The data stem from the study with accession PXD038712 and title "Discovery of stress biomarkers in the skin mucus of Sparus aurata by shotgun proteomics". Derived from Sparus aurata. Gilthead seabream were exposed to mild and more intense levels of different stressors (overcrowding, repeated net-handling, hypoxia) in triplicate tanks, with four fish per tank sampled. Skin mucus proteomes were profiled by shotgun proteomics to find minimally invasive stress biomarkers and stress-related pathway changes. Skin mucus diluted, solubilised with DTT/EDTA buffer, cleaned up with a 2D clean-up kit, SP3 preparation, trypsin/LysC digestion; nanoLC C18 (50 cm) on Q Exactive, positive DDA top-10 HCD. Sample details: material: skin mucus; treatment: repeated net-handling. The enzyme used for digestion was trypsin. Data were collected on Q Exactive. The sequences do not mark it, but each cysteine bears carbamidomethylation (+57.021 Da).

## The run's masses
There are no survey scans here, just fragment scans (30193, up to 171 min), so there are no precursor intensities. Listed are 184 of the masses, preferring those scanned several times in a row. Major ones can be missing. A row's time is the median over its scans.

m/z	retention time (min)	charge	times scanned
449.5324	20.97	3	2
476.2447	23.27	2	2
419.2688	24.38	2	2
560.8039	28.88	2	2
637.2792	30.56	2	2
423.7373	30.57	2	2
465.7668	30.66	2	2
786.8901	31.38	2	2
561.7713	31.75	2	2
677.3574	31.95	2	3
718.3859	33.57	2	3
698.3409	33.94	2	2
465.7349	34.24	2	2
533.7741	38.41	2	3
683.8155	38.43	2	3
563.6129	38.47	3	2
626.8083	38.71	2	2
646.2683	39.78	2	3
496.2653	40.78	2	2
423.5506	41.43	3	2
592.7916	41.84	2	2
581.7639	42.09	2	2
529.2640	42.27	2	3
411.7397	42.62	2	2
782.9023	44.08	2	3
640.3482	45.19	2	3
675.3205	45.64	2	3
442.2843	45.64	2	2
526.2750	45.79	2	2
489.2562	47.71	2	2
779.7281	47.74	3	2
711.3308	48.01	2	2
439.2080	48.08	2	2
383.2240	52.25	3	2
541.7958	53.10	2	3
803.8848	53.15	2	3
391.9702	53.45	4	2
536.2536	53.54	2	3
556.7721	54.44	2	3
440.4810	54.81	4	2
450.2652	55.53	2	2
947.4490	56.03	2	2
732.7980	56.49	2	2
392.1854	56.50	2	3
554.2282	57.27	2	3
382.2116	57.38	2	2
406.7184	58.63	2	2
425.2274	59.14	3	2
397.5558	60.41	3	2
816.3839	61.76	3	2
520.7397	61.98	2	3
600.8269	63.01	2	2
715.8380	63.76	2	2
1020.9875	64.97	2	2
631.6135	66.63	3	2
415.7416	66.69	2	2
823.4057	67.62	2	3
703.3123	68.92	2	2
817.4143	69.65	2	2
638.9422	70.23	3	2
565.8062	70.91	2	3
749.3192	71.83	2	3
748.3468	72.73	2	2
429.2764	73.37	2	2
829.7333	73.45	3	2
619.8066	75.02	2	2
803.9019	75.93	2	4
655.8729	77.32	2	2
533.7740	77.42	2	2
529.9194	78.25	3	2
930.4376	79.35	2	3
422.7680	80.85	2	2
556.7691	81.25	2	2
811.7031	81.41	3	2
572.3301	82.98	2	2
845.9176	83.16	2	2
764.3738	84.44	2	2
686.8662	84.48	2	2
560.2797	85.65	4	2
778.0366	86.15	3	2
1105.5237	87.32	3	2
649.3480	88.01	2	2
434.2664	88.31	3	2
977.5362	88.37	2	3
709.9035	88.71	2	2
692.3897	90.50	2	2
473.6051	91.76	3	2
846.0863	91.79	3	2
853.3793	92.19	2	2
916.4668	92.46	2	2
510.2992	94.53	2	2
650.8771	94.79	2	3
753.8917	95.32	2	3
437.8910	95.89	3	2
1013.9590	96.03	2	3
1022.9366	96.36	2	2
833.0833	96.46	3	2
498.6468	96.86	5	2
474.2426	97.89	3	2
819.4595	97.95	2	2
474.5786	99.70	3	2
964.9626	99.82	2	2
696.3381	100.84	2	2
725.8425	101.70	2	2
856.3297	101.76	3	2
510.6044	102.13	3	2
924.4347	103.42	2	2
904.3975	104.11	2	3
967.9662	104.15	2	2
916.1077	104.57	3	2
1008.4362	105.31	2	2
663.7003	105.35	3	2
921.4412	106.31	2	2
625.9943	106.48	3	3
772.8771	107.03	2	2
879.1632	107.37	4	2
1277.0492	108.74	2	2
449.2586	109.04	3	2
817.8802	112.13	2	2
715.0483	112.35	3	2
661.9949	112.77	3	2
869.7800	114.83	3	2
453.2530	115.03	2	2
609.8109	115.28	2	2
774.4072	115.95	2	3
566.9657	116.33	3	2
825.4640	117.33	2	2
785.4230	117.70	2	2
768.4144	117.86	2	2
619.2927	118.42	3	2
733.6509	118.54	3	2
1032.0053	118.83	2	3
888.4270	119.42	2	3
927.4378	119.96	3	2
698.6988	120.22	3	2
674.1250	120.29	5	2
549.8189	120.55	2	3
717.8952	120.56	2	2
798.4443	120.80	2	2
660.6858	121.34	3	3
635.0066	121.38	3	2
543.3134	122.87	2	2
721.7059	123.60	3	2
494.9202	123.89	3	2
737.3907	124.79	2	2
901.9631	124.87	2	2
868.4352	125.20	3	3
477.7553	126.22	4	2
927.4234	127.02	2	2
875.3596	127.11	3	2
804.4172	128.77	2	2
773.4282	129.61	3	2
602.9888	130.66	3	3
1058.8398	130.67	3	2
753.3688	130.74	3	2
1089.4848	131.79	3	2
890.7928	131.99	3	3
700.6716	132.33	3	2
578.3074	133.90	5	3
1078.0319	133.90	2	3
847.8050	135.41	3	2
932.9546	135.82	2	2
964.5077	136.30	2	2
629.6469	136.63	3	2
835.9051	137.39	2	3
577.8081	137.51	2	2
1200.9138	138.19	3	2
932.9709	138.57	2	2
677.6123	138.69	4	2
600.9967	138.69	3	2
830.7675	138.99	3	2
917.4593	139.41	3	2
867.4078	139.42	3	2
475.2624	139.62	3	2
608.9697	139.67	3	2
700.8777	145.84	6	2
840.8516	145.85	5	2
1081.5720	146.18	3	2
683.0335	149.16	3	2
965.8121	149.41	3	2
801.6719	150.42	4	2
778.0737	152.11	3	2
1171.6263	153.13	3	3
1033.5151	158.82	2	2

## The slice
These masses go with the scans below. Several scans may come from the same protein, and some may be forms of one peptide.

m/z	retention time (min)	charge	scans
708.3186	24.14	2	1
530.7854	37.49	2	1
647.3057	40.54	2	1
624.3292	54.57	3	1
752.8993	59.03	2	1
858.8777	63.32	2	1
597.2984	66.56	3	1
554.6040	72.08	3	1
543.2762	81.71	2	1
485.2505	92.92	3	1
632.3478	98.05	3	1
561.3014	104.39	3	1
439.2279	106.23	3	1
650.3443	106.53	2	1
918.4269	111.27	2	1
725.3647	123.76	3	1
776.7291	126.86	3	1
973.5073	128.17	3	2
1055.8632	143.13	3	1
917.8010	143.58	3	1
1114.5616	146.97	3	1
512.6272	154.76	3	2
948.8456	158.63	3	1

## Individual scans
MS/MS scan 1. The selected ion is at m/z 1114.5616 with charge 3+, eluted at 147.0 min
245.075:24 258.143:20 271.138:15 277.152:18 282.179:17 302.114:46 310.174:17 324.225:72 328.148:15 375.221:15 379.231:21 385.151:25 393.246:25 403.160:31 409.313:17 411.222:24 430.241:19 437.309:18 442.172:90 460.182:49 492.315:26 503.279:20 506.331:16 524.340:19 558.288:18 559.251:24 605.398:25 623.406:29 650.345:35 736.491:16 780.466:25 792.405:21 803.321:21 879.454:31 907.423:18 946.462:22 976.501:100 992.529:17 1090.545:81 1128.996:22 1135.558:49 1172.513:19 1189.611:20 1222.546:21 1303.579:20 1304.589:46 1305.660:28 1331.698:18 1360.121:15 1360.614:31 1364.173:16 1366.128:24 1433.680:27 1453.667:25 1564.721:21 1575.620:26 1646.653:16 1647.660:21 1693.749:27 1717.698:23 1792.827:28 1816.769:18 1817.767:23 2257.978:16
Match: LPLLSVLYVSPTEIVAAGHDCCPYQFTYK
Reliability: 99%
From: Actin-related protein 2/3 complex subunit (zgc:86896, A0A671UDP1)
Assigned peaks:
245.075 24 ?
258.143 20 ?
271.138 15 y4-NH3++
277.152 18 ?
282.179 17 ?
302.114 46 ?
310.174 17 y2
324.225 72 b3
328.148 15 internal PTE
375.221 15 ?
379.231 21 ?
385.151 25 ?
393.246 25 ?
403.160 31 ?
409.313 17 a4
411.222 24 y3
430.241 19 ?
437.309 18 b4
442.172 90 ?
460.182 49 ?
492.315 26 ?
503.279 20 ?
506.331 16 b5-H2O
524.340 19 b5
558.288 18 y4
559.251 24 ?
605.398 25 b6-H2O
623.406 29 b6
650.345 35 ?
736.491 16 b7
780.466 25 ?
792.405 21 ?
803.321 21 ?
879.454 31 ?
907.423 18 ?
946.462 22 y7
976.501 100 ?
992.529 17 ?
1090.545 81 ?
1128.996 22 y19++
1135.558 49 ?
1172.513 19 y20++
1189.611 20 ?
1222.546 21 ?
1303.579 20 y22++
1304.589 46 ?
1305.660 28 ?
1331.698 18 ?
1360.121 15 y23++
1360.614 31 y23++ iso1
1364.173 16 ?
1366.128 24 ?
1433.680 27 ?
1453.667 25 ?
1564.721 21 ?
1575.620 26 y12
1646.653 16 y13
1647.660 21 y13 iso1
1693.749 27 ?
1717.698 23 y14
1792.827 28 ?
1816.769 18 y15
1817.767 23 y15 iso1
2257.978 16 ?

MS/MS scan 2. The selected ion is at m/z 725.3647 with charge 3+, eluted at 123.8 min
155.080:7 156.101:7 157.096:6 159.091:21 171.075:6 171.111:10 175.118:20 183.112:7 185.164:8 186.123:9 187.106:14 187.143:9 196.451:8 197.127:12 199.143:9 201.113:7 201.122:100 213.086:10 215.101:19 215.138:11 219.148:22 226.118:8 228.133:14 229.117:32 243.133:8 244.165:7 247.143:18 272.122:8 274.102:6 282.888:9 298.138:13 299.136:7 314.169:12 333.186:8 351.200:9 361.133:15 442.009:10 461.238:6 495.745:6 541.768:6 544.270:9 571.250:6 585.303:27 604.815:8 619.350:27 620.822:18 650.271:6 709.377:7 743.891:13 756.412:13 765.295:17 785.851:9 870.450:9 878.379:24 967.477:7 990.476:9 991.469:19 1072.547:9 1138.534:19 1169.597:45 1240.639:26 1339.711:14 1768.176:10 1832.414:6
Match: DISTGDVFVAPTTNHPSLFR
Reliability: 99%
From: Mitochondrial tRNA-specific 2-thiouridylase 1 (TRMU, A0A671YST6)
Assigned peaks:
155.080 7 ?
156.101 7 ?
157.096 6 ?
159.091 21 ?
171.075 6 ?
171.111 10 internal VA
175.118 20 y1
183.112 7 ?
185.164 8 ?
186.123 9 ?
187.106 14 internal DV-CO
187.143 9 ?
196.451 8 ?
197.127 12 ?
199.143 9 ?
201.113 7 ?
201.122 100 a2
213.086 10 ?
215.101 19 internal DV
215.138 11 ?
219.148 22 internal VF-CO
226.118 8 ?
228.133 14 ?
229.117 32 b2
243.133 8 ?
244.165 7 ?
247.143 18 internal VF
272.122 8 internal GDV
274.102 6 internal TGD
282.888 9 ?
298.138 13 b3-H2O
299.136 7 ?
314.169 12 ?
333.186 8 ?
351.200 9 ?
361.133 15 internal STGD
442.009 10 ?
461.238 6 internal DVFV
495.745 6 ?
541.768 6 ?
544.270 9 ?
571.250 6 ?
585.303 27 y10++
604.815 8 ?
619.350 27 y5
620.822 18 y11++
650.271 6 ?
709.377 7 ?
743.891 13 y13++
756.412 13 y6
765.295 17 ?
785.851 9 ?
870.450 9 y7
878.379 24 ?
967.477 7 ?
990.476 9 ?
991.469 19 ?
1072.547 9 y9
1138.534 19 ?
1169.597 45 y10
1240.639 26 y11
1339.711 14 y12
1768.176 10 ?
1832.414 6 ?

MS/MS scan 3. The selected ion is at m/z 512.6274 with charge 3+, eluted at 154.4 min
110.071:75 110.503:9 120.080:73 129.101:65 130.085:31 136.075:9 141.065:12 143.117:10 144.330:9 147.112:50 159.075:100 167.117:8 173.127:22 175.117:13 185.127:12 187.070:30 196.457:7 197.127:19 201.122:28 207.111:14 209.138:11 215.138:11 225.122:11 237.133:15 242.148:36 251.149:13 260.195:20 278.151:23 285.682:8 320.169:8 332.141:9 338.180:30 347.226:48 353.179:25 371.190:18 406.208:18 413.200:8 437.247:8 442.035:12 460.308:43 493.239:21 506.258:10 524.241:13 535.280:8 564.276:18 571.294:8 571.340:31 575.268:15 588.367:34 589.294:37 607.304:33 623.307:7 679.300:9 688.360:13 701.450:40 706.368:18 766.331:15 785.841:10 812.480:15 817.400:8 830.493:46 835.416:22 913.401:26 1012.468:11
Match: KFTETVELQISLK
Reliability: 99%
From: Ribosomal protein (RPL10A, A0A671YH18)
Assigned peaks:
110.071 75 ?
110.503 9 ?
120.080 73 Imm-F
129.101 65 y1-H2O
130.085 31 y1-NH3
136.075 9 ?
141.065 12 ?
143.117 10 ?
144.330 9 ?
147.112 50 y1
159.075 100 ?
167.117 8 ?
173.127 22 internal TV-CO
175.117 13 ?
185.127 12 ?
187.070 30 ?
196.457 7 ?
197.127 19 ?
201.122 28 internal TV
207.111 14 ?
209.138 11 ?
215.138 11 ?
225.122 11 ?
237.133 15 ?
242.148 36 internal LQ
251.149 13 ?
260.195 20 y2
278.151 23 ?
285.682 8 y5-H2O++
320.169 8 ?
332.141 9 internal TET
338.180 30 ?
347.226 48 y3
353.179 25 internal ELQ-H2O
371.190 18 internal ELQ
406.208 18 ?
413.200 8 ?
437.247 8 ?
442.035 12 ?
460.308 43 y4
493.239 21 ?
506.258 10 b4
524.241 13 ?
535.280 8 ?
564.276 18 ?
571.294 8 ?
571.340 31 y5-NH3
575.268 15 ?
588.367 34 y5
589.294 37 b5-H2O
607.304 33 b5
623.307 7 ?
679.300 9 ?
688.360 13 b6-H2O
701.450 40 y6
706.368 18 b6
766.331 15 ?
785.841 10 ?
812.480 15 y7-H2O
817.400 8 b7-H2O
830.493 46 y7
835.416 22 b7
913.401 26 ?
1012.468 11 ?
Probably co-isolated: DASLHVFSDASGAMK/3 at m/z 512.58, with b2 at 187.070; y2 at 278.151; y4 at 406.208; y5 at 493.239; b5 at 524.241; y6 at 564.276; b6 at 623.307; y7 at 679.300; y8 at 766.331; y9 at 913.401; y10 at 1012.468

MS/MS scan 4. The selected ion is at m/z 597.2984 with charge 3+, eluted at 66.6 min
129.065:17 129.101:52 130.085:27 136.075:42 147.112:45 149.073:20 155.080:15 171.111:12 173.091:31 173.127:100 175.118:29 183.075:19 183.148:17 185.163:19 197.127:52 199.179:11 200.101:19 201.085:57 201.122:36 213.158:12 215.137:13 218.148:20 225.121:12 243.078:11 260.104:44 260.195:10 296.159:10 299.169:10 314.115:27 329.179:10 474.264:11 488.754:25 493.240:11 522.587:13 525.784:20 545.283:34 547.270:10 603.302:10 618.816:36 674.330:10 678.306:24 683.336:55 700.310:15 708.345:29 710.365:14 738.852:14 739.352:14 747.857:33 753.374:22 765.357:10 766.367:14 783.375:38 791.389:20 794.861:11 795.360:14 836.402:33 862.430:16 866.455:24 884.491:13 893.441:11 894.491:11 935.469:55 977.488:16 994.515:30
Match: [-17.0265]-QIAEEADRKYEEVAR
Reliability: 90%
From: Tropomyosin alpha-3 chain-like (LOC115581997, A0A671UX99)
Assigned peaks:
129.065 17 ?
129.101 52 ?
130.085 27 ?
136.075 42 Imm-Y
147.112 45 ?
149.073 20 ?
155.080 15 ?
171.111 12 ?
173.091 31 ?
173.127 100 ?
175.118 29 y1
183.075 19 ?
183.148 17 ?
185.163 19 ?
197.127 52 a2
199.179 11 ?
200.101 19 ?
201.085 57 ?
201.122 36 ?
213.158 12 ?
215.137 13 ?
218.148 20 ?
225.121 12 b2
243.078 11 ?
260.104 44 ?
260.195 10 ?
296.159 10 b3
299.169 10 ?
314.115 27 ?
329.179 10 ?
474.264 11 y4
488.754 25 ?
493.240 11 ?
522.587 13 y13+++
525.784 20 y8++
545.283 34 ?
547.270 10 ?
603.302 10 y5
618.816 36 y10++
674.330 10 y11-H2O++
678.306 24 ?
683.336 55 y11++
700.310 15 ?
708.345 29 ?
710.365 14 ?
738.852 14 y12-H2O++
739.352 14 y12-H2O++ iso1
747.857 33 y12++
753.374 22 ?
765.357 10 ?
766.367 14 y6
783.375 38 y13++
791.389 20 ?
794.861 11 ?
795.360 14 ?
836.402 33 ?
862.430 16 ?
866.455 24 ?
884.491 13 ?
893.441 11 ?
894.491 11 ?
935.469 55 ?
977.488 16 ?
994.515 30 ?
Probably co-isolated: MQVQYPCIR/2 at m/z 597.79, with b2 at 260.104; y4 at 545.283; y5 at 708.345; y6 at 836.402; y7 at 935.469

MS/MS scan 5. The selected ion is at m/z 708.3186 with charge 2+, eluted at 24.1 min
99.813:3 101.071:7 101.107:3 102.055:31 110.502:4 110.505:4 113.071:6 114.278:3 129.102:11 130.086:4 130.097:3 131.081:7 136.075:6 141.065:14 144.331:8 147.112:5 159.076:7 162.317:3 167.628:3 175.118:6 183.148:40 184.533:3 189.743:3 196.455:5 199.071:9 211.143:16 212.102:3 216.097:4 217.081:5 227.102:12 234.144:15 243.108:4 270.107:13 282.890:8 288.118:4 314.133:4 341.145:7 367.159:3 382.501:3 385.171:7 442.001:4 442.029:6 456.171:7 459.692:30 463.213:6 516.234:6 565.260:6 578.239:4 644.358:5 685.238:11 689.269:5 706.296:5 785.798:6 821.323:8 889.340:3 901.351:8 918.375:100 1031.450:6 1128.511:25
Match: ASEPLPDQDNDSK
Reliability: 99%
From: DNA (cytosine-5)-methyltransferase (DNMT1, A0A671WWL9)
Assigned peaks:
99.813 3 ?
101.071 7 Imm-Q
101.107 3 Imm-K
102.055 31 Imm-E
110.502 4 ?
110.505 4 ?
113.071 6 ?
114.278 3 ?
129.102 11 y1-H2O
130.086 4 y1-NH3
130.097 3 ?
131.081 7 a2
136.075 6 ?
141.065 14 b2-H2O
144.331 8 ?
147.112 5 y1
159.076 7 b2
162.317 3 ?
167.628 3 ?
175.118 6 ?
183.148 40 internal PL-CO
184.533 3 ?
189.743 3 ?
196.455 5 ?
199.071 9 internal SE-H2O
211.143 16 internal PL
212.102 3 ?
216.097 4 ?
217.081 5 internal SE
227.102 12 internal EP
234.144 15 y2
243.108 4 ?
270.107 13 b3-H2O
282.890 8 ?
288.118 4 b3
314.133 4 internal SEP
341.145 7 internal PDQ
367.159 3 b4-H2O
382.501 3 ?
385.171 7 b4
442.001 4 ?
442.029 6 ?
456.171 7 internal PDQD
459.692 30 y8++
463.213 6 y4
516.234 6 y9++
565.260 6 ?
578.239 4 y5
644.358 5 ?
685.238 11 internal PDQDND
689.269 5 y6-NH3
706.296 5 y6
785.798 6 ?
821.323 8 y7
889.340 3 ?
901.351 8 y8-NH3
918.375 100 y8
1031.450 6 y9
1128.511 25 y10

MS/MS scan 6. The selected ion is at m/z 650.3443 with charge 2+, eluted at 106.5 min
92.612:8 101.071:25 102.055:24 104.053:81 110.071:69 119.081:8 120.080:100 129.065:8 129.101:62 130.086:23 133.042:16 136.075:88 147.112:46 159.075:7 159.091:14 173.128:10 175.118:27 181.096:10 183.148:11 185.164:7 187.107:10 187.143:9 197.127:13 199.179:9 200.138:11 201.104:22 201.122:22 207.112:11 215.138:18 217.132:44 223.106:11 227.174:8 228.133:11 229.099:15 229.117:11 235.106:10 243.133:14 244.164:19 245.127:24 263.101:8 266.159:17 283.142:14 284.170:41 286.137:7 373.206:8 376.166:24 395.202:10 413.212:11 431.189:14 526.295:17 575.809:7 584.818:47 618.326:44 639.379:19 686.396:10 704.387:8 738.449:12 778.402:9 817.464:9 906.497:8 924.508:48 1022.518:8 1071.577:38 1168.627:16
Match: MPFGEVLLEHK
Reliability: 99%
From: Actin-related protein 2/3 complex subunit (zgc:86896, A0A671UDP1)
Assigned peaks:
92.612 8 ?
101.071 25 ?
102.055 24 Imm-E
104.053 81 Imm-M
110.071 69 Imm-H
119.081 8 ?
120.080 100 Imm-F
129.065 8 ?
129.101 62 y1-H2O
130.086 23 y1-NH3
133.042 16 ?
136.075 88 ?
147.112 46 y1
159.075 7 ?
159.091 14 ?
173.128 10 ?
175.118 27 ?
181.096 10 ?
183.148 11 ?
185.164 7 ?
187.107 10 ?
187.143 9 ?
197.127 13 ?
199.179 9 internal LL-CO
200.138 11 ?
201.104 22 a2
201.122 22 internal EV-CO
207.112 11 ?
215.138 18 internal LE-CO
217.132 44 internal PF-CO
223.106 11 ?
227.174 8 internal LL
228.133 11 ?
229.099 15 b2
229.117 11 internal EV
235.106 10 ?
243.133 14 internal LE
244.164 19 ?
245.127 24 internal PF
263.101 8 ?
266.159 17 y2-H2O
283.142 14 ?
284.170 41 y2
286.137 7 internal GEV
373.206 8 ?
376.166 24 b3
395.202 10 y3-H2O
413.212 11 y3
431.189 14 internal PFGE
526.295 17 y4
575.809 7 y10-H2O++
584.818 47 y10++
618.326 44 ?
639.379 19 y5
686.396 10 ?
704.387 8 ?
738.449 12 y6
778.402 9 ?
817.464 9 ?
906.497 8 y8-H2O
924.508 48 y8
1022.518 8 ?
1071.577 38 y9
1168.627 16 y10

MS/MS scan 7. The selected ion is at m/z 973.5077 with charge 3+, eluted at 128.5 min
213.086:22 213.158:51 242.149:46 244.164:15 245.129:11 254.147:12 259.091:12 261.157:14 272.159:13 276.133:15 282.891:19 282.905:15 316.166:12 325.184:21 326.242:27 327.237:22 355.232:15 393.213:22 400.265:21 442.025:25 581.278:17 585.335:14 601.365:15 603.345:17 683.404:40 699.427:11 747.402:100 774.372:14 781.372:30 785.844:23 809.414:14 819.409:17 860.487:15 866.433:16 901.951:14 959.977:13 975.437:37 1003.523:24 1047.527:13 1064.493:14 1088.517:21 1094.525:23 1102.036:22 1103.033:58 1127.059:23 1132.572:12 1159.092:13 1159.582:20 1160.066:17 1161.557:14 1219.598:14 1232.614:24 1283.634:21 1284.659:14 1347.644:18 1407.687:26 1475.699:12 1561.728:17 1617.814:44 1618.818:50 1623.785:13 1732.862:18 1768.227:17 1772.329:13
Match: LAGLTFITNANANPLSSTETCTAAVRPK
Reliability: 90%
From: Complement component 5 (c5, A0A671TKG8)
Assigned peaks:
213.086 22 ?
213.158 51 ?
242.149 46 b3
244.164 15 y2
245.129 11 ?
254.147 12 internal GLT-H2O
259.091 12 ?
261.157 14 ?
272.159 13 internal GLT
276.133 15 ?
282.891 19 ?
282.905 15 ?
316.166 12 ?
325.184 21 internal NPL
326.242 27 ?
327.237 22 a4
355.232 15 b4
393.213 22 ?
400.265 21 y3
442.025 25 ?
581.278 17 ?
585.335 14 b6-H2O
601.365 15 ?
603.345 17 b6
683.404 40 ?
699.427 11 ?
747.402 100 ?
774.372 14 ?
781.372 30 ?
785.844 23 ?
809.414 14 y15++
819.409 17 ?
860.487 15 ?
866.433 16 y16++
901.951 14 y17++
959.977 13 ?
975.437 37 ?
1003.523 24 y9
1047.527 13 ?
1064.493 14 ?
1088.517 21 ?
1094.525 23 ?
1102.036 22 y21++
1103.033 58 ?
1127.059 23 ?
1132.572 12 y10
1159.092 13 ?
1159.582 20 ?
1160.066 17 ?
1161.557 14 ?
1219.598 14 ?
1232.614 24 ?
1283.634 21 ?
1284.659 14 b13-NH3
1347.644 18 ?
1407.687 26 y13
1475.699 12 ?
1561.728 17 ?
1617.814 44 y15
1618.818 50 y15 iso1
1623.785 13 ?
1732.862 18 ?
1768.227 17 ?
1772.329 13 ?

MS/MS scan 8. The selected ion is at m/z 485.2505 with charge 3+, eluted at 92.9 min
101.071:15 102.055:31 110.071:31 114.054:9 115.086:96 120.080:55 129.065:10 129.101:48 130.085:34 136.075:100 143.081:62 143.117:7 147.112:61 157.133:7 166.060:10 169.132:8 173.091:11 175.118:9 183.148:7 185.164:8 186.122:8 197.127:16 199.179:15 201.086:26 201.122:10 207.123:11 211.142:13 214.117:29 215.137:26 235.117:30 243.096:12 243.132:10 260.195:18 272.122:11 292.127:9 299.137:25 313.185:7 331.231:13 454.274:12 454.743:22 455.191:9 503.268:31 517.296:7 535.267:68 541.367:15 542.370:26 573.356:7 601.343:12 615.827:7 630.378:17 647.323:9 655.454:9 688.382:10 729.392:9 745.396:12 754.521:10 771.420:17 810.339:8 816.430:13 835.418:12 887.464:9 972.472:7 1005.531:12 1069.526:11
Match: AAELPHM[+15.9949]DIEALK
Reliability: 99%
From: Ribosomal protein (RPL10A, A0A671YH18)
Assigned peaks:
101.071 15 ?
102.055 31 Imm-E
110.071 31 Imm-H
114.054 9 ?
115.086 96 a2
120.080 55 ?
129.065 10 ?
129.101 48 y1-H2O
130.085 34 y1-NH3
136.075 100 ?
143.081 62 b2
143.117 7 ?
147.112 61 y1
157.133 7 ?
166.060 10 ?
169.132 8 ?
173.091 11 ?
175.118 9 ?
183.148 7 ?
185.164 8 ?
186.122 8 ?
197.127 16 ?
199.179 15 ?
201.086 26 ?
201.122 10 ?
207.123 11 ?
211.142 13 ?
214.117 29 ?
215.137 26 ?
235.117 30 ?
243.096 12 ?
243.132 10 ?
260.195 18 y2
272.122 11 b3
292.127 9 ?
299.137 25 ?
313.185 7 ?
331.231 13 y3
454.274 12 ?
454.743 22 ?
455.191 9 ?
503.268 31 y9-CH4SO++
517.296 7 ?
535.267 68 y9++
541.367 15 ?
542.370 26 ?
573.356 7 y5
601.343 12 ?
615.827 7 ?
630.378 17 ?
647.323 9 y11-H2O++
655.454 9 ?
688.382 10 y6
729.392 9 ?
745.396 12 ?
754.521 10 ?
771.420 17 y7-CH4SO
810.339 8 ?
816.430 13 ?
835.418 12 y7
887.464 9 ?
972.472 7 y8
1005.531 12 y9-CH4SO
1069.526 11 y9
Probably co-isolated: YYQLASGAFGHIK/3 at m/z 485.59, with y4 at 454.274; b3 at 455.191; y5 at 601.343; y8 at 816.430; y9 at 887.464

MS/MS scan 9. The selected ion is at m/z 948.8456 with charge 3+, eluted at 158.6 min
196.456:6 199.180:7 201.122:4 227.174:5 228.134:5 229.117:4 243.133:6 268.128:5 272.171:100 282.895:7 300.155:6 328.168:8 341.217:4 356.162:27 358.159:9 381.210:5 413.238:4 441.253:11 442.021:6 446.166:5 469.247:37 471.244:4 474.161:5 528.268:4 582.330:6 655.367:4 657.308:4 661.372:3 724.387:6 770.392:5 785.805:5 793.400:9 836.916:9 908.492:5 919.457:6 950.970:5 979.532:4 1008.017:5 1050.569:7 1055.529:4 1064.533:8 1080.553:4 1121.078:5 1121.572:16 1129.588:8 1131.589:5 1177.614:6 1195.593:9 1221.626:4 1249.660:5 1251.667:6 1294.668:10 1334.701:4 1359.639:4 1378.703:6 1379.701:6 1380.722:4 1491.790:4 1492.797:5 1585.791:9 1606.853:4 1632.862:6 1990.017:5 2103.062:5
Match: unidentified

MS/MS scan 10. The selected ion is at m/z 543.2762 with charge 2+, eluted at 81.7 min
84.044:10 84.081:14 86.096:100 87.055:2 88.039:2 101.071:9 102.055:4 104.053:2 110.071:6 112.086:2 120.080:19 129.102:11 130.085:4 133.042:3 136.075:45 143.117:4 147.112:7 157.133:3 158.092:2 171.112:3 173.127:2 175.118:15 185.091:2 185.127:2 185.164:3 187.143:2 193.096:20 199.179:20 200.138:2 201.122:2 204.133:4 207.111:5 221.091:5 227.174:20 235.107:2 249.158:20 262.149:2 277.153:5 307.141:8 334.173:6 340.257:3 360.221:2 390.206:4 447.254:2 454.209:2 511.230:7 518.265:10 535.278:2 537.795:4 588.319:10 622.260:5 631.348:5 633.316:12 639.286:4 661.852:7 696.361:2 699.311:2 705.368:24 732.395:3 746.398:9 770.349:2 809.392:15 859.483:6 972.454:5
Match: IYGIQGFCK
Reliability: 99%
From: GrpE protein homolog (GRPEL1, A0A671XTE9)
Assigned peaks:
84.044 10 Imm-Q-NH3
84.081 14 Imm-K-NH3
86.096 100 Imm-L/I
87.055 2 ?
88.039 2 ?
101.071 9 Imm-Q
102.055 4 ?
104.053 2 ?
110.071 6 ?
112.086 2 ?
120.080 19 Imm-F
129.102 11 y1-H2O
130.085 4 y1-NH3
133.042 3 Imm-C(cam)
136.075 45 Imm-Y
143.117 4 internal GI-CO
147.112 7 y1
157.133 3 ?
158.092 2 ?
171.112 3 internal GI
173.127 2 ?
175.118 15 ?
185.091 2 ?
185.127 2 ?
185.164 3 ?
187.143 2 ?
193.096 20 internal YG-CO
199.179 20 ?
200.138 2 ?
201.122 2 ?
204.133 4 ?
207.111 5 ?
221.091 5 internal YG
227.174 20 ?
235.107 2 ?
249.158 20 a2
262.149 2 ?
277.153 5 b2
307.141 8 y2
334.173 6 b3
340.257 3 ?
360.221 2 ?
390.206 4 ?
447.254 2 b4
454.209 2 y3
511.230 7 y4
518.265 10 ?
535.278 2 ?
537.795 4 ?
588.319 10 ?
622.260 5 y5-NH3
631.348 5 ?
633.316 12 ?
639.286 4 y5
661.852 7 ?
696.361 2 ?
699.311 2 ?
705.368 24 ?
732.395 3 ?
746.398 9 ?
770.349 2 ?
809.392 15 y7
859.483 6 ?
972.454 5 y8
Probably co-isolated: KYEMFAQTLQQSR/3 at m/z 543.94, with y1 at 175.118; y2 at 262.149; y3 at 390.206; y4 at 518.265; y5 at 631.348; b5 at 699.311; y6 at 732.395; b6 at 770.349

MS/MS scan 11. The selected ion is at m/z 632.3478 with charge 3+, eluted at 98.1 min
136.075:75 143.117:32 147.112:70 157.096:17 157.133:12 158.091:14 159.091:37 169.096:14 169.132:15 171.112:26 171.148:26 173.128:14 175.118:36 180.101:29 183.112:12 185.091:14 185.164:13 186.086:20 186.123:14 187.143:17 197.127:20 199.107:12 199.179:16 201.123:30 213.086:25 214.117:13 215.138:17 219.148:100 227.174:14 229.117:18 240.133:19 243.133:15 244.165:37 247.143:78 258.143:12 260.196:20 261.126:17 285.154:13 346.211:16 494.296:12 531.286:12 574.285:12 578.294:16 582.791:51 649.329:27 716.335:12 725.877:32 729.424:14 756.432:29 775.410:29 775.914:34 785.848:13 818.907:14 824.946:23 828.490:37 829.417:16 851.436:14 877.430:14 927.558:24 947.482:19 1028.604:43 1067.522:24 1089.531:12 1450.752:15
Match: VFVVGDSYTVVERPSLK
Reliability: 99%
From: Inositol-tetrakisphosphate 1-kinase (ITPK1, A0A671WA26)
Assigned peaks:
136.075 75 Imm-Y
143.117 32 ?
147.112 70 y1
157.096 17 ?
157.133 12 ?
158.091 14 ?
159.091 37 ?
169.096 14 ?
169.132 15 ?
171.112 26 ?
171.148 26 ?
173.128 14 ?
175.118 36 ?
180.101 29 ?
183.112 12 ?
185.091 14 ?
185.164 13 ?
186.086 20 ?
186.123 14 ?
187.143 17 ?
197.127 20 ?
199.107 12 ?
199.179 16 ?
201.123 30 ?
213.086 25 ?
214.117 13 ?
215.138 17 ?
219.148 100 a2
227.174 14 ?
229.117 18 ?
240.133 19 ?
243.133 15 ?
244.165 37 ?
247.143 78 b2
258.143 12 ?
260.196 20 y2
261.126 17 ?
285.154 13 ?
346.211 16 b3
494.296 12 ?
531.286 12 ?
574.285 12 ?
578.294 16 ?
582.791 51 ?
649.329 27 ?
716.335 12 ?
725.877 32 y13++
729.424 14 y6
756.432 29 ?
775.410 29 y14++
775.914 34 y14++ iso1
785.848 13 ?
818.907 14 ?
824.946 23 y15++
828.490 37 y7
829.417 16 ?
851.436 14 ?
877.430 14 ?
927.558 24 y8
947.482 19 ?
1028.604 43 y9
1067.522 24 ?
1089.531 12 ?
1450.752 15 y13

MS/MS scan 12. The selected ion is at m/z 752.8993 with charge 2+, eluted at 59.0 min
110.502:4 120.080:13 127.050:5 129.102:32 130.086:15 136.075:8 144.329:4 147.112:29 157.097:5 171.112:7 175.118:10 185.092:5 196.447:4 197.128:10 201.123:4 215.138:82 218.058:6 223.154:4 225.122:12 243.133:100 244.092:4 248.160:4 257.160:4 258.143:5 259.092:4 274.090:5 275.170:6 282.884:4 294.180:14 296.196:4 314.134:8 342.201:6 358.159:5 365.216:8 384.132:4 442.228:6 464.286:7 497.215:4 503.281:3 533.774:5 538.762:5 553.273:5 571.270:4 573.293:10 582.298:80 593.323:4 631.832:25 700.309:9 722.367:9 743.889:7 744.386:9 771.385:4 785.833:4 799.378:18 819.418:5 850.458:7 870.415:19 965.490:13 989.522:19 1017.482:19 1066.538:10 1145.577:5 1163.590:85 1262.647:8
Match: EIVPTDKEEVAFK
Reliability: 99%
From: Malate dehydrogenase (MDH1, A0A671TZV7)
Assigned peaks:
110.502 4 ?
120.080 13 Imm-F
127.050 5 ?
129.102 32 y1-H2O
130.086 15 y1-NH3
136.075 8 ?
144.329 4 ?
147.112 29 y1
157.097 5 ?
171.112 7 internal VA
175.118 10 ?
185.092 5 ?
196.447 4 ?
197.128 10 internal VP
201.123 4 ?
215.138 82 a2
218.058 6 ?
223.154 4 ?
225.122 12 b2-H2O
243.133 100 b2
244.092 4 ?
248.160 4 ?
257.160 4 ?
258.143 5 internal KE
259.092 4 internal EE
274.090 5 ?
275.170 6 ?
282.884 4 ?
294.180 14 y2
296.196 4 ?
314.134 8 internal PTD
342.201 6 b3
358.159 5 internal EEV
365.216 8 y3
384.132 4 ?
442.228 6 internal PTDK
464.286 7 y4
497.215 4 ?
503.281 3 ?
533.774 5 y9++
538.762 5 ?
553.273 5 ?
571.270 4 internal PTDKE
573.293 10 y10-H2O++
582.298 80 y10++
593.323 4 y5
631.832 25 y11++
700.309 9 internal PTDKEE
722.367 9 y6
743.889 7 precursor-H2O++
744.386 9 precursor-NH3++
771.385 4 ?
785.833 4 ?
799.378 18 ?
819.418 5 ?
850.458 7 y7
870.415 19 ?
965.490 13 y8
989.522 19 ?
1017.482 19 ?
1066.538 10 y9
1145.577 5 y10-H2O
1163.590 85 y10
1262.647 8 y11

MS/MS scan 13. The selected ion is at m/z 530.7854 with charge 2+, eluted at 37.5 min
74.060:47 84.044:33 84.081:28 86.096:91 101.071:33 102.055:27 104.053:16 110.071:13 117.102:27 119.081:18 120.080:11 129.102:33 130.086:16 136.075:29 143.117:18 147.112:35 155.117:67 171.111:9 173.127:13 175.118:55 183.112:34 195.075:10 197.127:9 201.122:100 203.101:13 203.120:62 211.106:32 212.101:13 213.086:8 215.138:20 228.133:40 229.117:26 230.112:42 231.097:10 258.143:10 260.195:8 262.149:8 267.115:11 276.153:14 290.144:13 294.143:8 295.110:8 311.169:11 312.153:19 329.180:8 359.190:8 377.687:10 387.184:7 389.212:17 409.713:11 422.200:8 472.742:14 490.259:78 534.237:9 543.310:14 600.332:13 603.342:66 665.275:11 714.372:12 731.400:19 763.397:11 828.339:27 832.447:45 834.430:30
Match: EVTQLTVDR
Reliability: 99%
From: Actin-related protein 2/3 complex subunit (zgc:86896, A0A671UDP1)
Assigned peaks:
74.060 47 Imm-T
84.044 33 Imm-E-H2O
84.081 28 ?
86.096 91 Imm-L/I
101.071 33 Imm-Q
102.055 27 a1
104.053 16 ?
110.071 13 ?
117.102 27 ?
119.081 18 ?
120.080 11 ?
129.102 33 ?
130.086 16 ?
136.075 29 ?
143.117 18 ?
147.112 35 ?
155.117 67 ?
171.111 9 ?
173.127 13 ?
175.118 55 y1
183.112 34 ?
195.075 10 ?
197.127 9 ?
201.122 100 a2
203.101 13 ?
203.120 62 ?
211.106 32 b2-H2O
212.101 13 ?
213.086 8 ?
215.138 20 ?
228.133 40 ?
229.117 26 b2
230.112 42 ?
231.097 10 ?
258.143 10 ?
260.195 8 ?
262.149 8 ?
267.115 11 ?
276.153 14 ?
290.144 13 y2
294.143 8 ?
295.110 8 ?
311.169 11 internal VTQ-H2O
312.153 19 b3-H2O
329.180 8 internal VTQ
359.190 8 ?
377.687 10 ?
387.184 7 ?
389.212 17 y3
409.713 11 ?
422.200 8 ?
472.742 14 ?
490.259 78 y4
534.237 9 ?
543.310 14 ?
600.332 13 ?
603.342 66 y5
665.275 11 ?
714.372 12 y6-NH3
731.400 19 y6
763.397 11 ?
828.339 27 ?
832.447 45 y7
834.430 30 ?
Probably co-isolated: VQAYGPGLEK/2 at m/z 531.29, with y1 at 147.112; b2 at 228.133; y2 at 276.153; y5 at 543.310; y6 at 600.332; y7 at 763.397; y8 at 834.430

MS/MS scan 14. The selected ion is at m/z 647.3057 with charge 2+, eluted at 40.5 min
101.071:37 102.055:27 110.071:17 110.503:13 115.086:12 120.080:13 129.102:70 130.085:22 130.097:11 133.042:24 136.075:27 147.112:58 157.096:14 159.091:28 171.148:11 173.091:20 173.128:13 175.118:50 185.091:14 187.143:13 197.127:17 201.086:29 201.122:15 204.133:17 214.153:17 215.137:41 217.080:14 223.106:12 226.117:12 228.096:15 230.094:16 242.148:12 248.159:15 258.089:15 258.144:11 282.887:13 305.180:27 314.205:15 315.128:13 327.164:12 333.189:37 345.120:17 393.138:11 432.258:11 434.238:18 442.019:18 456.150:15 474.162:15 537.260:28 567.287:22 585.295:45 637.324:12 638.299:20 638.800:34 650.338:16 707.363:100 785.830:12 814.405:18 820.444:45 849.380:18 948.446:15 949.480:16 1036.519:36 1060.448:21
Match: CPSELGLSSTSR
Reliability: 99%
From: Supervillin d (svild, A0A671UP99)
Assigned peaks:
101.071 37 ?
102.055 27 Imm-E
110.071 17 ?
110.503 13 ?
115.086 12 ?
120.080 13 ?
129.102 70 ?
130.085 22 ?
130.097 11 ?
133.042 24 a1
136.075 27 ?
147.112 58 ?
157.096 14 ?
159.091 28 ?
171.148 11 ?
173.091 20 ?
173.128 13 ?
175.118 50 y1
185.091 14 ?
187.143 13 ?
197.127 17 ?
201.086 29 ?
201.122 15 ?
204.133 17 ?
214.153 17 ?
215.137 41 ?
217.080 14 ?
223.106 12 ?
226.117 12 ?
228.096 15 ?
230.094 16 a2
242.148 12 ?
248.159 15 ?
258.089 15 b2
258.144 11 internal GLS
282.887 13 ?
305.180 27 ?
314.205 15 ?
315.128 13 ?
327.164 12 ?
333.189 37 ?
345.120 17 b3
393.138 11 ?
432.258 11 ?
434.238 18 ?
442.019 18 ?
456.150 15 b4-H2O
474.162 15 b4
537.260 28 y5
567.287 22 y11++
585.295 45 ?
637.324 12 ?
638.299 20 precursor-H2O++
638.800 34 ?
650.338 16 y6
707.363 100 y7
785.830 12 ?
814.405 18 ?
820.444 45 y8
849.380 18 ?
948.446 15 ?
949.480 16 y9
1036.519 36 y10
1060.448 21 ?

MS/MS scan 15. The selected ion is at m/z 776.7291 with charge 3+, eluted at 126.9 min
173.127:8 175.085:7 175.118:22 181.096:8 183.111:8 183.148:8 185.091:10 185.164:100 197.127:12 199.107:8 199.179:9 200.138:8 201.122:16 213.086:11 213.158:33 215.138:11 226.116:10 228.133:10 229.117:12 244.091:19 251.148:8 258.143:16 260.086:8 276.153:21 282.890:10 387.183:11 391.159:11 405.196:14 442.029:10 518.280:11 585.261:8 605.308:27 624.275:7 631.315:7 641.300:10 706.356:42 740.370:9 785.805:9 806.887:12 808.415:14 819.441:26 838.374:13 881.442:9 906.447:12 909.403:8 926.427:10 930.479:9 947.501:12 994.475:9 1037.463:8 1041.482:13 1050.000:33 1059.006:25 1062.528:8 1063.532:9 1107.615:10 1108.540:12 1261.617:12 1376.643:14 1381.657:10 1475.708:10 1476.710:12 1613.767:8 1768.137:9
Match: LVQDFLHVDAQDQLTSLEEK
Reliability: 99%
From: DNA (cytosine-5)-methyltransferase (DNMT1, A0A671WWL9)
Assigned peaks:
173.127 8 internal SL-CO
175.085 7 ?
175.118 22 ?
181.096 8 ?
183.111 8 internal SL-H2O
183.148 8 ?
185.091 10 ?
185.164 100 a2
197.127 12 internal LT-H2O
199.107 8 ?
199.179 9 ?
200.138 8 internal VQ-CO
201.122 16 internal SL
213.086 11 ?
213.158 33 b2
215.138 11 internal LT
226.116 10 ?
228.133 10 internal VQ
229.117 12 ?
244.091 19 internal QD
251.148 8 internal LH
258.143 16 y2-H2O
260.086 8 ?
276.153 21 y2
282.890 10 ?
387.183 11 y3-H2O
391.159 11 internal QDF
405.196 14 y3
442.029 10 ?
518.280 11 y4
585.261 8 ?
605.308 27 y5
624.275 7 ?
631.315 7 y11++
641.300 10 ?
706.356 42 y6
740.370 9 ?
785.805 9 ?
806.887 12 y14++
808.415 14 ?
819.441 26 y7
838.374 13 ?
881.442 9 ?
906.447 12 ?
909.403 8 ?
926.427 10 ?
930.479 9 y8-NH3
947.501 12 y8
994.475 9 y17++
1037.463 8 ?
1041.482 13 ?
1050.000 33 y18-NH3++
1059.006 25 ?
1062.528 8 y9
1063.532 9 y9 iso1
1107.615 10 ?
1108.540 12 ?
1261.617 12 y11
1376.643 14 y12
1381.657 10 b12
1475.708 10 y13
1476.710 12 y13 iso1
1613.767 8 ?
1768.137 9 ?

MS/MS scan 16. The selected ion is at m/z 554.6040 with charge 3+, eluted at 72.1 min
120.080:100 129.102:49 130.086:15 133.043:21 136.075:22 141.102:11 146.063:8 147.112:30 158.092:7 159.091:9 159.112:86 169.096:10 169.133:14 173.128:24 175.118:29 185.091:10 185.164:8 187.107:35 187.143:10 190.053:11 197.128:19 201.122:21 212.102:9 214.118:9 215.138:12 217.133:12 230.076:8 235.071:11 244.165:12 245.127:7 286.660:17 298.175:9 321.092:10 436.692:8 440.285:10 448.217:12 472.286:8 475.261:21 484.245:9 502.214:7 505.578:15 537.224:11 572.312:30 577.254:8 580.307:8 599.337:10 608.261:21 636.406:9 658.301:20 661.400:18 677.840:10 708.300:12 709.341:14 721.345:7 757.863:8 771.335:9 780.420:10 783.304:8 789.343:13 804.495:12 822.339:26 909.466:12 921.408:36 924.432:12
Match: FPSLLTHNENM[+15.9949]NTK
Reliability: 90%
From: Ribosomal protein (RPL10A, A0A671YH18)
Assigned peaks:
120.080 100 Imm-F
129.102 49 y1-H2O
130.086 15 y1-NH3
133.043 21 ?
136.075 22 ?
141.102 11 ?
146.063 8 ?
147.112 30 y1
158.092 7 ?
159.091 9 ?
159.112 86 ?
169.096 10 ?
169.133 14 ?
173.128 24 ?
175.118 29 ?
185.091 10 ?
185.164 8 ?
187.107 35 ?
187.143 10 ?
190.053 11 ?
197.128 19 ?
201.122 21 ?
212.102 9 ?
214.118 9 ?
215.138 12 ?
217.133 12 a2
230.076 8 ?
235.071 11 ?
244.165 12 ?
245.127 7 b2
286.660 17 ?
298.175 9 ?
321.092 10 ?
436.692 8 ?
440.285 10 ?
448.217 12 ?
472.286 8 ?
475.261 21 ?
484.245 9 ?
502.214 7 y8++
505.578 15 y13+++
537.224 11 ?
572.312 30 ?
577.254 8 ?
580.307 8 ?
599.337 10 ?
608.261 21 ?
636.406 9 ?
658.301 20 ?
661.400 18 ?
677.840 10 ?
708.300 12 ?
709.341 14 y12++
721.345 7 ?
757.863 8 y13++
771.335 9 ?
780.420 10 ?
783.304 8 ?
789.343 13 ?
804.495 12 ?
822.339 26 ?
909.466 12 ?
921.408 36 ?
924.432 12 ?

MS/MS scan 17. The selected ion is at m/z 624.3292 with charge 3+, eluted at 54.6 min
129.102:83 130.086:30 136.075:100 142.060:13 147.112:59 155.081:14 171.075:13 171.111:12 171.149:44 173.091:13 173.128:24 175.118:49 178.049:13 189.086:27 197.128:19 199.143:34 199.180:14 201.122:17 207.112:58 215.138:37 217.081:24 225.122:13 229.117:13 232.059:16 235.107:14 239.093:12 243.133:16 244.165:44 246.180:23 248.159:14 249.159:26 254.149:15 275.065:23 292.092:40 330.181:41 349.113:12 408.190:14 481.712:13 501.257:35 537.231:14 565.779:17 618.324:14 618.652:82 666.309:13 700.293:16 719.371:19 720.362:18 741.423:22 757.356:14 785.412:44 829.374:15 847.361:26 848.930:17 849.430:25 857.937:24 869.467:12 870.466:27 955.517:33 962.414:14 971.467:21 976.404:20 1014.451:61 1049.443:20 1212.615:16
Match: RLQLTEENLDRAQER
Reliability: 90%
From: Tropomyosin alpha-3 chain-like (LOC115581997, A0A671UX99)
Assigned peaks:
129.102 83 ?
130.086 30 ?
136.075 100 ?
142.060 13 ?
147.112 59 ?
155.081 14 ?
171.075 13 ?
171.111 12 ?
171.149 44 ?
173.091 13 ?
173.128 24 ?
175.118 49 y1
178.049 13 ?
189.086 27 ?
197.128 19 ?
199.143 34 ?
199.180 14 ?
201.122 17 ?
207.112 58 ?
215.138 37 ?
217.081 24 ?
225.122 13 ?
229.117 13 ?
232.059 16 ?
235.107 14 ?
239.093 12 ?
243.133 16 ?
244.165 44 ?
246.180 23 ?
248.159 14 ?
249.159 26 ?
254.149 15 ?
275.065 23 ?
292.092 40 ?
330.181 41 y5++
349.113 12 ?
408.190 14 ?
481.712 13 ?
501.257 35 y8++
537.231 14 ?
565.779 17 y9++
618.324 14 precursor-H2O+++
618.652 82 precursor-NH3+++
666.309 13 ?
700.293 16 ?
719.371 19 ?
720.362 18 ?
741.423 22 b6
757.356 14 y6-NH3
785.412 44 ?
829.374 15 ?
847.361 26 ?
848.930 17 b14++
849.430 25 y14-NH3++
857.937 24 y14++
869.467 12 ?
870.466 27 b7
955.517 33 ?
962.414 14 ?
971.467 21 ?
976.404 20 ?
1014.451 61 ?
1049.443 20 ?
1212.615 16 b10

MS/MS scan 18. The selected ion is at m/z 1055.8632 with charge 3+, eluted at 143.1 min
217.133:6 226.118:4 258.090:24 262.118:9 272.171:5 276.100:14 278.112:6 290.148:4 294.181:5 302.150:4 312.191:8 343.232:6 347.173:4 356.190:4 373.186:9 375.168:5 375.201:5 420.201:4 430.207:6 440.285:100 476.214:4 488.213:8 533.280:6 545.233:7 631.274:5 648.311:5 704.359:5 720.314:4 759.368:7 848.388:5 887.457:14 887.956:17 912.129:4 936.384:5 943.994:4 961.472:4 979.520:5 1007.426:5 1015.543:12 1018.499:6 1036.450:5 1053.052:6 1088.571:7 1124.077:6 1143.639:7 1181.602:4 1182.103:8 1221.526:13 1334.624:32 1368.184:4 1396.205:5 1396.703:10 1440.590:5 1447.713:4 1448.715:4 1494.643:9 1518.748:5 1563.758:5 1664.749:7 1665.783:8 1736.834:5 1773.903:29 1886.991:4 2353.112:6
Match: GSMVGPFQDAAFALPISSMDKPVYTDPPVK
Reliability: 90%
From: Peptidyl-prolyl cis-trans isomerase (PIN4, A0A671Z3D5)
Assigned peaks:
217.133 6 ?
226.118 4 ?
258.090 24 b3-H2O
262.118 9 ?
272.171 5 ?
276.100 14 b3
278.112 6 ?
290.148 4 internal AAF
294.181 5 internal PPV
302.150 4 internal GPF
312.191 8 ?
343.232 6 y3
347.173 4 a4
356.190 4 ?
373.186 9 internal PFQ
375.168 5 b4
375.201 5 ?
420.201 4 ?
430.207 6 internal GPFQ
440.285 100 y4
476.214 4 ?
488.213 8 internal PFQD
533.280 6 ?
545.233 7 ?
631.274 5 internal PISSMD
648.311 5 ?
704.359 5 ?
720.314 4 ?
759.368 7 ?
848.388 5 ?
887.457 14 y16++
887.956 17 y16++ iso1
912.129 4 ?
936.384 5 ?
943.994 4 y17++
961.472 4 ?
979.520 5 y18++
1007.426 5 ?
1015.543 12 y9
1018.499 6 ?
1036.450 5 ?
1053.052 6 y19++
1088.571 7 y20++
1124.077 6 y21++
1143.639 7 y10
1181.602 4 y22++
1182.103 8 y22++ iso1
1221.526 13 ?
1334.624 32 ?
1368.184 4 ?
1396.205 5 y26++
1396.703 10 y26++ iso1
1440.590 5 ?
1447.713 4 ?
1448.715 4 ?
1494.643 9 ?
1518.748 5 ?
1563.758 5 y14
1664.749 7 ?
1665.783 8 ?
1736.834 5 ?
1773.903 29 y16
1886.991 4 y17
2353.112 6 ?

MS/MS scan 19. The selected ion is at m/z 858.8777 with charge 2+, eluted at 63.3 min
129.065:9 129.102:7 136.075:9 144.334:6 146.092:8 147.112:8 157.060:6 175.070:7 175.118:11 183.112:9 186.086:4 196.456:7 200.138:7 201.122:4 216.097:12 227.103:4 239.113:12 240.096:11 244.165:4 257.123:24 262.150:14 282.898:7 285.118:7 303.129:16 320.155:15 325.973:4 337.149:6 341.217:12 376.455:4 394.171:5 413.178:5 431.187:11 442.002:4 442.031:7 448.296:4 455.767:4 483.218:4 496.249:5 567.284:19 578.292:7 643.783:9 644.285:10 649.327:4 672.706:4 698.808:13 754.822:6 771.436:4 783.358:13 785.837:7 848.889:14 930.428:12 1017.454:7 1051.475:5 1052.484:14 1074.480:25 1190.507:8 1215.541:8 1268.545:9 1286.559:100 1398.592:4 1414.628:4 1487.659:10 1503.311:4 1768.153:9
Match: SSQQPDGSFTDASSFR
Reliability: 99%
From: Complement component 5 (c5, A0A671TKG8)
Assigned peaks:
129.065 9 ?
129.102 7 ?
136.075 9 ?
144.334 6 ?
146.092 8 ?
147.112 8 ?
157.060 6 b2-H2O
175.070 7 b2
175.118 11 y1
183.112 9 ?
186.086 4 ?
196.456 7 ?
200.138 7 ?
201.122 4 ?
216.097 12 internal SQ
227.103 4 ?
239.113 12 ?
240.096 11 ?
244.165 4 ?
257.123 24 internal QQ
262.150 14 ?
282.898 7 ?
285.118 7 b3-H2O
303.129 16 b3
320.155 15 ?
325.973 4 ?
337.149 6 ?
341.217 12 ?
376.455 4 ?
394.171 5 ?
413.178 5 b4-H2O
431.187 11 b4
442.002 4 ?
442.031 7 ?
448.296 4 ?
455.767 4 ?
483.218 4 ?
496.249 5 y4
567.284 19 y5
578.292 7 ?
643.783 9 y12++
644.285 10 y12++ iso1
649.327 4 ?
672.706 4 ?
698.808 13 y13-H2O++
754.822 6 ?
771.436 4 ?
783.358 13 y7
785.837 7 ?
848.889 14 ?
930.428 12 y8
1017.454 7 y9
1051.475 5 ?
1052.484 14 ?
1074.480 25 y10
1190.507 8 ?
1215.541 8 ?
1268.545 9 y12-H2O
1286.559 100 y12
1398.592 4 ?
1414.628 4 y13
1487.659 10 ?
1503.311 4 ?
1768.153 9 ?

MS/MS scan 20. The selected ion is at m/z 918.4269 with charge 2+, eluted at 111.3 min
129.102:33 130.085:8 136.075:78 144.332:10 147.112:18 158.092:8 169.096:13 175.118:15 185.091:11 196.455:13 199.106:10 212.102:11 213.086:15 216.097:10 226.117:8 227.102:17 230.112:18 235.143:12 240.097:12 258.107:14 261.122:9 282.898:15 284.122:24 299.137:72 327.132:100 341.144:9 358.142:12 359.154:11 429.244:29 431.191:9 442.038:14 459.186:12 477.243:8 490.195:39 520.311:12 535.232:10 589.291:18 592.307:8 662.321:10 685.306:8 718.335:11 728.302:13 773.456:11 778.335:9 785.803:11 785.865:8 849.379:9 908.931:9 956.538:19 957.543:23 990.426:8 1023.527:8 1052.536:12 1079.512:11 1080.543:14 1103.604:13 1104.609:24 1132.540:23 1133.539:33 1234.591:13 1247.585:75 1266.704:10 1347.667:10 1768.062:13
Match: YYYVPADFVEAEQNK
Reliability: 90%
From: Phosphorylase b kinase regulatory subunit (PHKB, A0A671TP95)
Assigned peaks:
129.102 33 y1-H2O
130.085 8 y1-NH3
136.075 78 Imm-Y
144.332 10 ?
147.112 18 y1
158.092 8 ?
169.096 13 ?
175.118 15 ?
185.091 11 ?
196.455 13 ?
199.106 10 ?
212.102 11 ?
213.086 15 ?
216.097 10 ?
226.117 8 ?
227.102 17 ?
230.112 18 ?
235.143 12 ?
240.097 12 ?
258.107 14 ?
261.122 9 ?
282.898 15 ?
284.122 24 internal PAD
299.137 72 a2
327.132 100 b2
341.144 9 ?
358.142 12 ?
359.154 11 ?
429.244 29 ?
431.191 9 internal PADF
442.038 14 ?
459.186 12 ?
477.243 8 ?
490.195 39 b3
520.311 12 ?
535.232 10 ?
589.291 18 y5
592.307 8 ?
662.321 10 ?
685.306 8 ?
718.335 11 y6
728.302 13 ?
773.456 11 ?
778.335 9 ?
785.803 11 ?
785.865 8 ?
849.379 9 ?
908.931 9 ?
956.538 19 ?
957.543 23 ?
990.426 8 ?
1023.527 8 ?
1052.536 12 ?
1079.512 11 ?
1080.543 14 ?
1103.604 13 ?
1104.609 24 ?
1132.540 23 ?
1133.539 33 ?
1234.591 13 ?
1247.585 75 y11
1266.704 10 ?
1347.667 10 ?
1768.062 13 ?

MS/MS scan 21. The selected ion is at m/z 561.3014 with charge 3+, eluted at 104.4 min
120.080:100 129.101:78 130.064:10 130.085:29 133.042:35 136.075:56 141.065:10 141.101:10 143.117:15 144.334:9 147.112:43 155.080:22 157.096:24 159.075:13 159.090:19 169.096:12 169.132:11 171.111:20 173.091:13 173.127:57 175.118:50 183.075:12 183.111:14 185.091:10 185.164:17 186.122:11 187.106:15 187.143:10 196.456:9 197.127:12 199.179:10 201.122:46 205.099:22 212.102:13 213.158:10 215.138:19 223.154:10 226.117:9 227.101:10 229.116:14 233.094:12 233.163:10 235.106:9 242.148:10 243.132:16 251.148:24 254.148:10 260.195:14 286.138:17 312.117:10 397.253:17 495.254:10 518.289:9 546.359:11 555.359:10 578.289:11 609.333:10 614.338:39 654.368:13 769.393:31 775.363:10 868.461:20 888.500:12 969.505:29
Match: QAELATVTVDAWHIK
Reliability: 99%
From: Supervillin d (svild, A0A671UP99)
Assigned peaks:
120.080 100 ?
129.101 78 y1-H2O
130.064 10 ?
130.085 29 y1-NH3
133.042 35 ?
136.075 56 ?
141.065 10 ?
141.101 10 ?
143.117 15 ?
144.334 9 ?
147.112 43 y1
155.080 22 ?
157.096 24 ?
159.075 13 ?
159.090 19 Imm-W
169.096 12 ?
169.132 11 ?
171.111 20 ?
173.091 13 ?
173.127 57 ?
175.118 50 ?
183.075 12 b2-NH3
183.111 14 ?
185.091 10 ?
185.164 17 ?
186.122 11 ?
187.106 15 ?
187.143 10 ?
196.456 9 ?
197.127 12 ?
199.179 10 ?
201.122 46 ?
205.099 22 ?
212.102 13 ?
213.158 10 ?
215.138 19 ?
223.154 10 ?
226.117 9 ?
227.101 10 ?
229.116 14 ?
233.094 12 ?
233.163 10 ?
235.106 9 ?
242.148 10 ?
243.132 16 ?
251.148 24 ?
254.148 10 ?
260.195 14 y2
286.138 17 ?
312.117 10 b3-NH3
397.253 17 y3
495.254 10 b5-H2O
518.289 9 ?
546.359 11 ?
555.359 10 ?
578.289 11 ?
609.333 10 ?
614.338 39 ?
654.368 13 y5
769.393 31 y6
775.363 10 ?
868.461 20 y7
888.500 12 ?
969.505 29 y8

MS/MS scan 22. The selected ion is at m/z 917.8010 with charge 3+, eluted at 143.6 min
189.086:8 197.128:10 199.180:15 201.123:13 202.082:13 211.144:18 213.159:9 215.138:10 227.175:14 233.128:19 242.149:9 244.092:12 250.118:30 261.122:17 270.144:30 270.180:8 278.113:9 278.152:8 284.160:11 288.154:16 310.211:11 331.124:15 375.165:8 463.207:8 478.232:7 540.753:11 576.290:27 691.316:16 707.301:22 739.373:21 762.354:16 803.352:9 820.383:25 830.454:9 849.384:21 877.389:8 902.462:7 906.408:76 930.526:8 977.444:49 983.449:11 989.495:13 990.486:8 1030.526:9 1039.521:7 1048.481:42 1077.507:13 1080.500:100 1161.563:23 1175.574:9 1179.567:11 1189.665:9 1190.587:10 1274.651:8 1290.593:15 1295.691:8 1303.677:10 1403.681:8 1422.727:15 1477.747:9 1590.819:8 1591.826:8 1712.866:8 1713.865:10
Match: STVLSLDWHPNNILLAAGSADLQCR
Reliability: 99%
From: Actin-related protein 2/3 complex subunit (zgc:86896, A0A671UDP1)
Assigned peaks:
189.086 8 b2
197.128 10 ?
199.180 15 ?
201.123 13 ?
202.082 13 ?
211.144 18 ?
213.159 9 ?
215.138 10 ?
227.175 14 ?
233.128 19 ?
242.149 9 ?
244.092 12 ?
250.118 30 ?
261.122 17 ?
270.144 30 b3-H2O
270.180 8 ?
278.113 9 ?
278.152 8 ?
284.160 11 ?
288.154 16 b3
310.211 11 ?
331.124 15 internal GSAD
375.165 8 ?
463.207 8 y3
478.232 7 ?
540.753 11 ?
576.290 27 y4
691.316 16 y5
707.301 22 ?
739.373 21 b13++
762.354 16 y6
803.352 9 ?
820.383 25 ?
830.454 9 ?
849.384 21 y7
877.389 8 ?
902.462 7 b8
906.408 76 y8
930.526 8 ?
977.444 49 y9
983.449 11 ?
989.495 13 ?
990.486 8 ?
1030.526 9 ?
1039.521 7 b9
1048.481 42 y10
1077.507 13 ?
1080.500 100 ?
1161.563 23 y11
1175.574 9 ?
1179.567 11 ?
1189.665 9 ?
1190.587 10 ?
1274.651 8 y12
1290.593 15 ?
1295.691 8 ?
1303.677 10 ?
1403.681 8 ?
1422.727 15 ?
1477.747 9 b13
1590.819 8 b14
1591.826 8 b14 iso1
1712.866 8 y16
1713.865 10 y16 iso1

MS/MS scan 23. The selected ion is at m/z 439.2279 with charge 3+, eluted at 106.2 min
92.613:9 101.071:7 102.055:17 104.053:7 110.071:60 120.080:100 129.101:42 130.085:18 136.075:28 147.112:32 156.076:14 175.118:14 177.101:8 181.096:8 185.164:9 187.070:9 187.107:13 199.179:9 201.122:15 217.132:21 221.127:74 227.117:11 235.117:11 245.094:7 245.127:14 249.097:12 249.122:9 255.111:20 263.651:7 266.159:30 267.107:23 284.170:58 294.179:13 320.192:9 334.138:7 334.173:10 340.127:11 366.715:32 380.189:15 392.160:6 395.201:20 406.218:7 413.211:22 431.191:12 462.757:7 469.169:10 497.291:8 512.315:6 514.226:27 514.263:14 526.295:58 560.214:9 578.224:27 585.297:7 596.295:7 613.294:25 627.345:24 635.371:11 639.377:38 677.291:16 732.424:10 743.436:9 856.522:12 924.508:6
Against scan 6, this peptide measures about 15.99 Da heavier. Shared peaks include that scan's y1, y2, y3, y4, y5 and y8. Moved by the same mass: scan 6's b2 to 245.094, b3 to 392.160.
Match: M[+15.9949]PFGEVLLEHK
Reliability: 99%
From: Actin-related protein 2/3 complex subunit (zgc:86896, A0A671UDP1)
Assigned peaks:
92.613 9 ?
101.071 7 ?
102.055 17 Imm-E
104.053 7 Imm-M
110.071 60 Imm-H
120.080 100 Imm-F
129.101 42 y1-H2O
130.085 18 y1-NH3
136.075 28 ?
147.112 32 y1
156.076 14 ?
175.118 14 ?
177.101 8 ?
181.096 8 b2-CH4SO
185.164 9 ?
187.070 9 internal GE
187.107 13 ?
199.179 9 ?
201.122 15 ?
217.132 21 internal PF-CO
221.127 74 ?
227.117 11 ?
235.117 11 ?
245.094 7 b2
245.127 14 internal PF
249.097 12 internal EH-H2O
249.122 9 ?
255.111 20 ?
263.651 7 y4++
266.159 30 y2-H2O
267.107 23 internal EH
284.170 58 y2
294.179 13 ?
320.192 9 y5++
334.138 7 internal FGE
334.173 10 ?
340.127 11 ?
366.715 32 ?
380.189 15 internal LEH
392.160 6 b3
395.201 20 y3-H2O
406.218 7 ?
413.211 22 y3
431.191 12 internal PFGE
462.757 7 y8++
469.169 10 ?
497.291 8 ?
512.315 6 ?
514.226 27 b5-CH4SO
514.263 14 ?
526.295 58 y4
560.214 9 b5-H2O
578.224 27 b5
585.297 7 ?
596.295 7 ?
613.294 25 b6-CH4SO
627.345 24 ?
635.371 11 ?
639.377 38 y5
677.291 16 b6
732.424 10 ?
743.436 9 ?
856.522 12 ?
924.508 6 y8

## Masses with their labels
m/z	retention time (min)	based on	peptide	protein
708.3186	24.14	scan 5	ASEPLPDQDNDSK	DNMT1
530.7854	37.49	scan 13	EVTQLTVDR	Actin-related protein 2/3 complex subunit (A0A671UDP1)
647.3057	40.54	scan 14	CPSELGLSSTSR	svild
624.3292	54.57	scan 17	RLQLTEENLDRAQER	Tropomyosin alpha-3 chain-like (A0A671UX99)
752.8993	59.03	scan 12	EIVPTDKEEVAFK	MDH1
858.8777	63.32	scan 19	SSQQPDGSFTDASSFR	Complement component 5 (A0A671TKG8)
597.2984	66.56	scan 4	[-17.0265]-QIAEEADRKYEEVAR	Tropomyosin alpha-3 chain-like (A0A671UX99)
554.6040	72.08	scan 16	FPSLLTHNENM[+15.9949]NTK	RPL10A
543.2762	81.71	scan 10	IYGIQGFCK	GRPEL1
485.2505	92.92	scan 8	AAELPHM[+15.9949]DIEALK	RPL10A
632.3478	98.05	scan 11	VFVVGDSYTVVERPSLK	ITPK1
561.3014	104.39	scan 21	QAELATVTVDAWHIK	svild
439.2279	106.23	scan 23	M[+15.9949]PFGEVLLEHK	Actin-related protein 2/3 complex subunit (A0A671UDP1)
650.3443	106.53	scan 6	MPFGEVLLEHK	Actin-related protein 2/3 complex subunit (A0A671UDP1)
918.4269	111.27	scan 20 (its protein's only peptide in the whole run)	YYYVPADFVEAEQNK	PHKB (rests on one peptide)
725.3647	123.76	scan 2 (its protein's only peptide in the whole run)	DISTGDVFVAPTTNHPSLFR	TRMU (rests on one peptide)
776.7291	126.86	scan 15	LVQDFLHVDAQDQLTSLEEK	DNMT1
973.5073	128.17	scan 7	LAGLTFITNANANPLSSTETCTAAVRPK	Complement component 5 (A0A671TKG8)
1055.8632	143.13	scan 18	GSMVGPFQDAAFALPISSMDKPVYTDPPVK	PIN4
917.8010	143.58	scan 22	STVLSLDWHPNNILLAAGSADLQCR	Actin-related protein 2/3 complex subunit (A0A671UDP1)
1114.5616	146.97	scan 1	LPLLSVLYVSPTEIVAAGHDCCPYQFTYK	Actin-related protein 2/3 complex subunit (A0A671UDP1)
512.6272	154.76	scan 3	KFTETVELQISLK	RPL10A
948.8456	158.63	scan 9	unknown	-

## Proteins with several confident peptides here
- Scans 1, 6, 13, 22 and 23: 4 peptides of Actin-related protein 2/3 complex subunit (zgc:86896, A0A671UDP1). These scans cover residues 143-167, 189-199 and 236-273 of its 358 residues.
- Scans 3, 8 and 16: 3 peptides of Ribosomal protein (RPL10A, A0A671YH18). These scans cover residues 26-38, 78-90 and 133-146 of its 216 residues.
- Scans 4 and 17: 2 peptides of Tropomyosin alpha-3 chain-like (LOC115581997, A0A671UX99). These scans cover residues 56-70 and 118-132 of its 249 residues.
- Scans 5 and 15: 2 peptides of DNA (cytosine-5)-methyltransferase (DNMT1, A0A671WWL9). These scans cover residues 37-56 and 792-804 of its 1538 residues.
- Scans 7 and 19: 2 peptides of Complement component 5 (c5, A0A671TKG8). These scans cover residues 651-678 and 1120-1135 of its 1691 residues.
- Scans 14 and 21: 2 peptides of Supervillin d (svild, A0A671UP99). These scans cover residues 1027-1041 and 1230-1241 of its 1491 residues.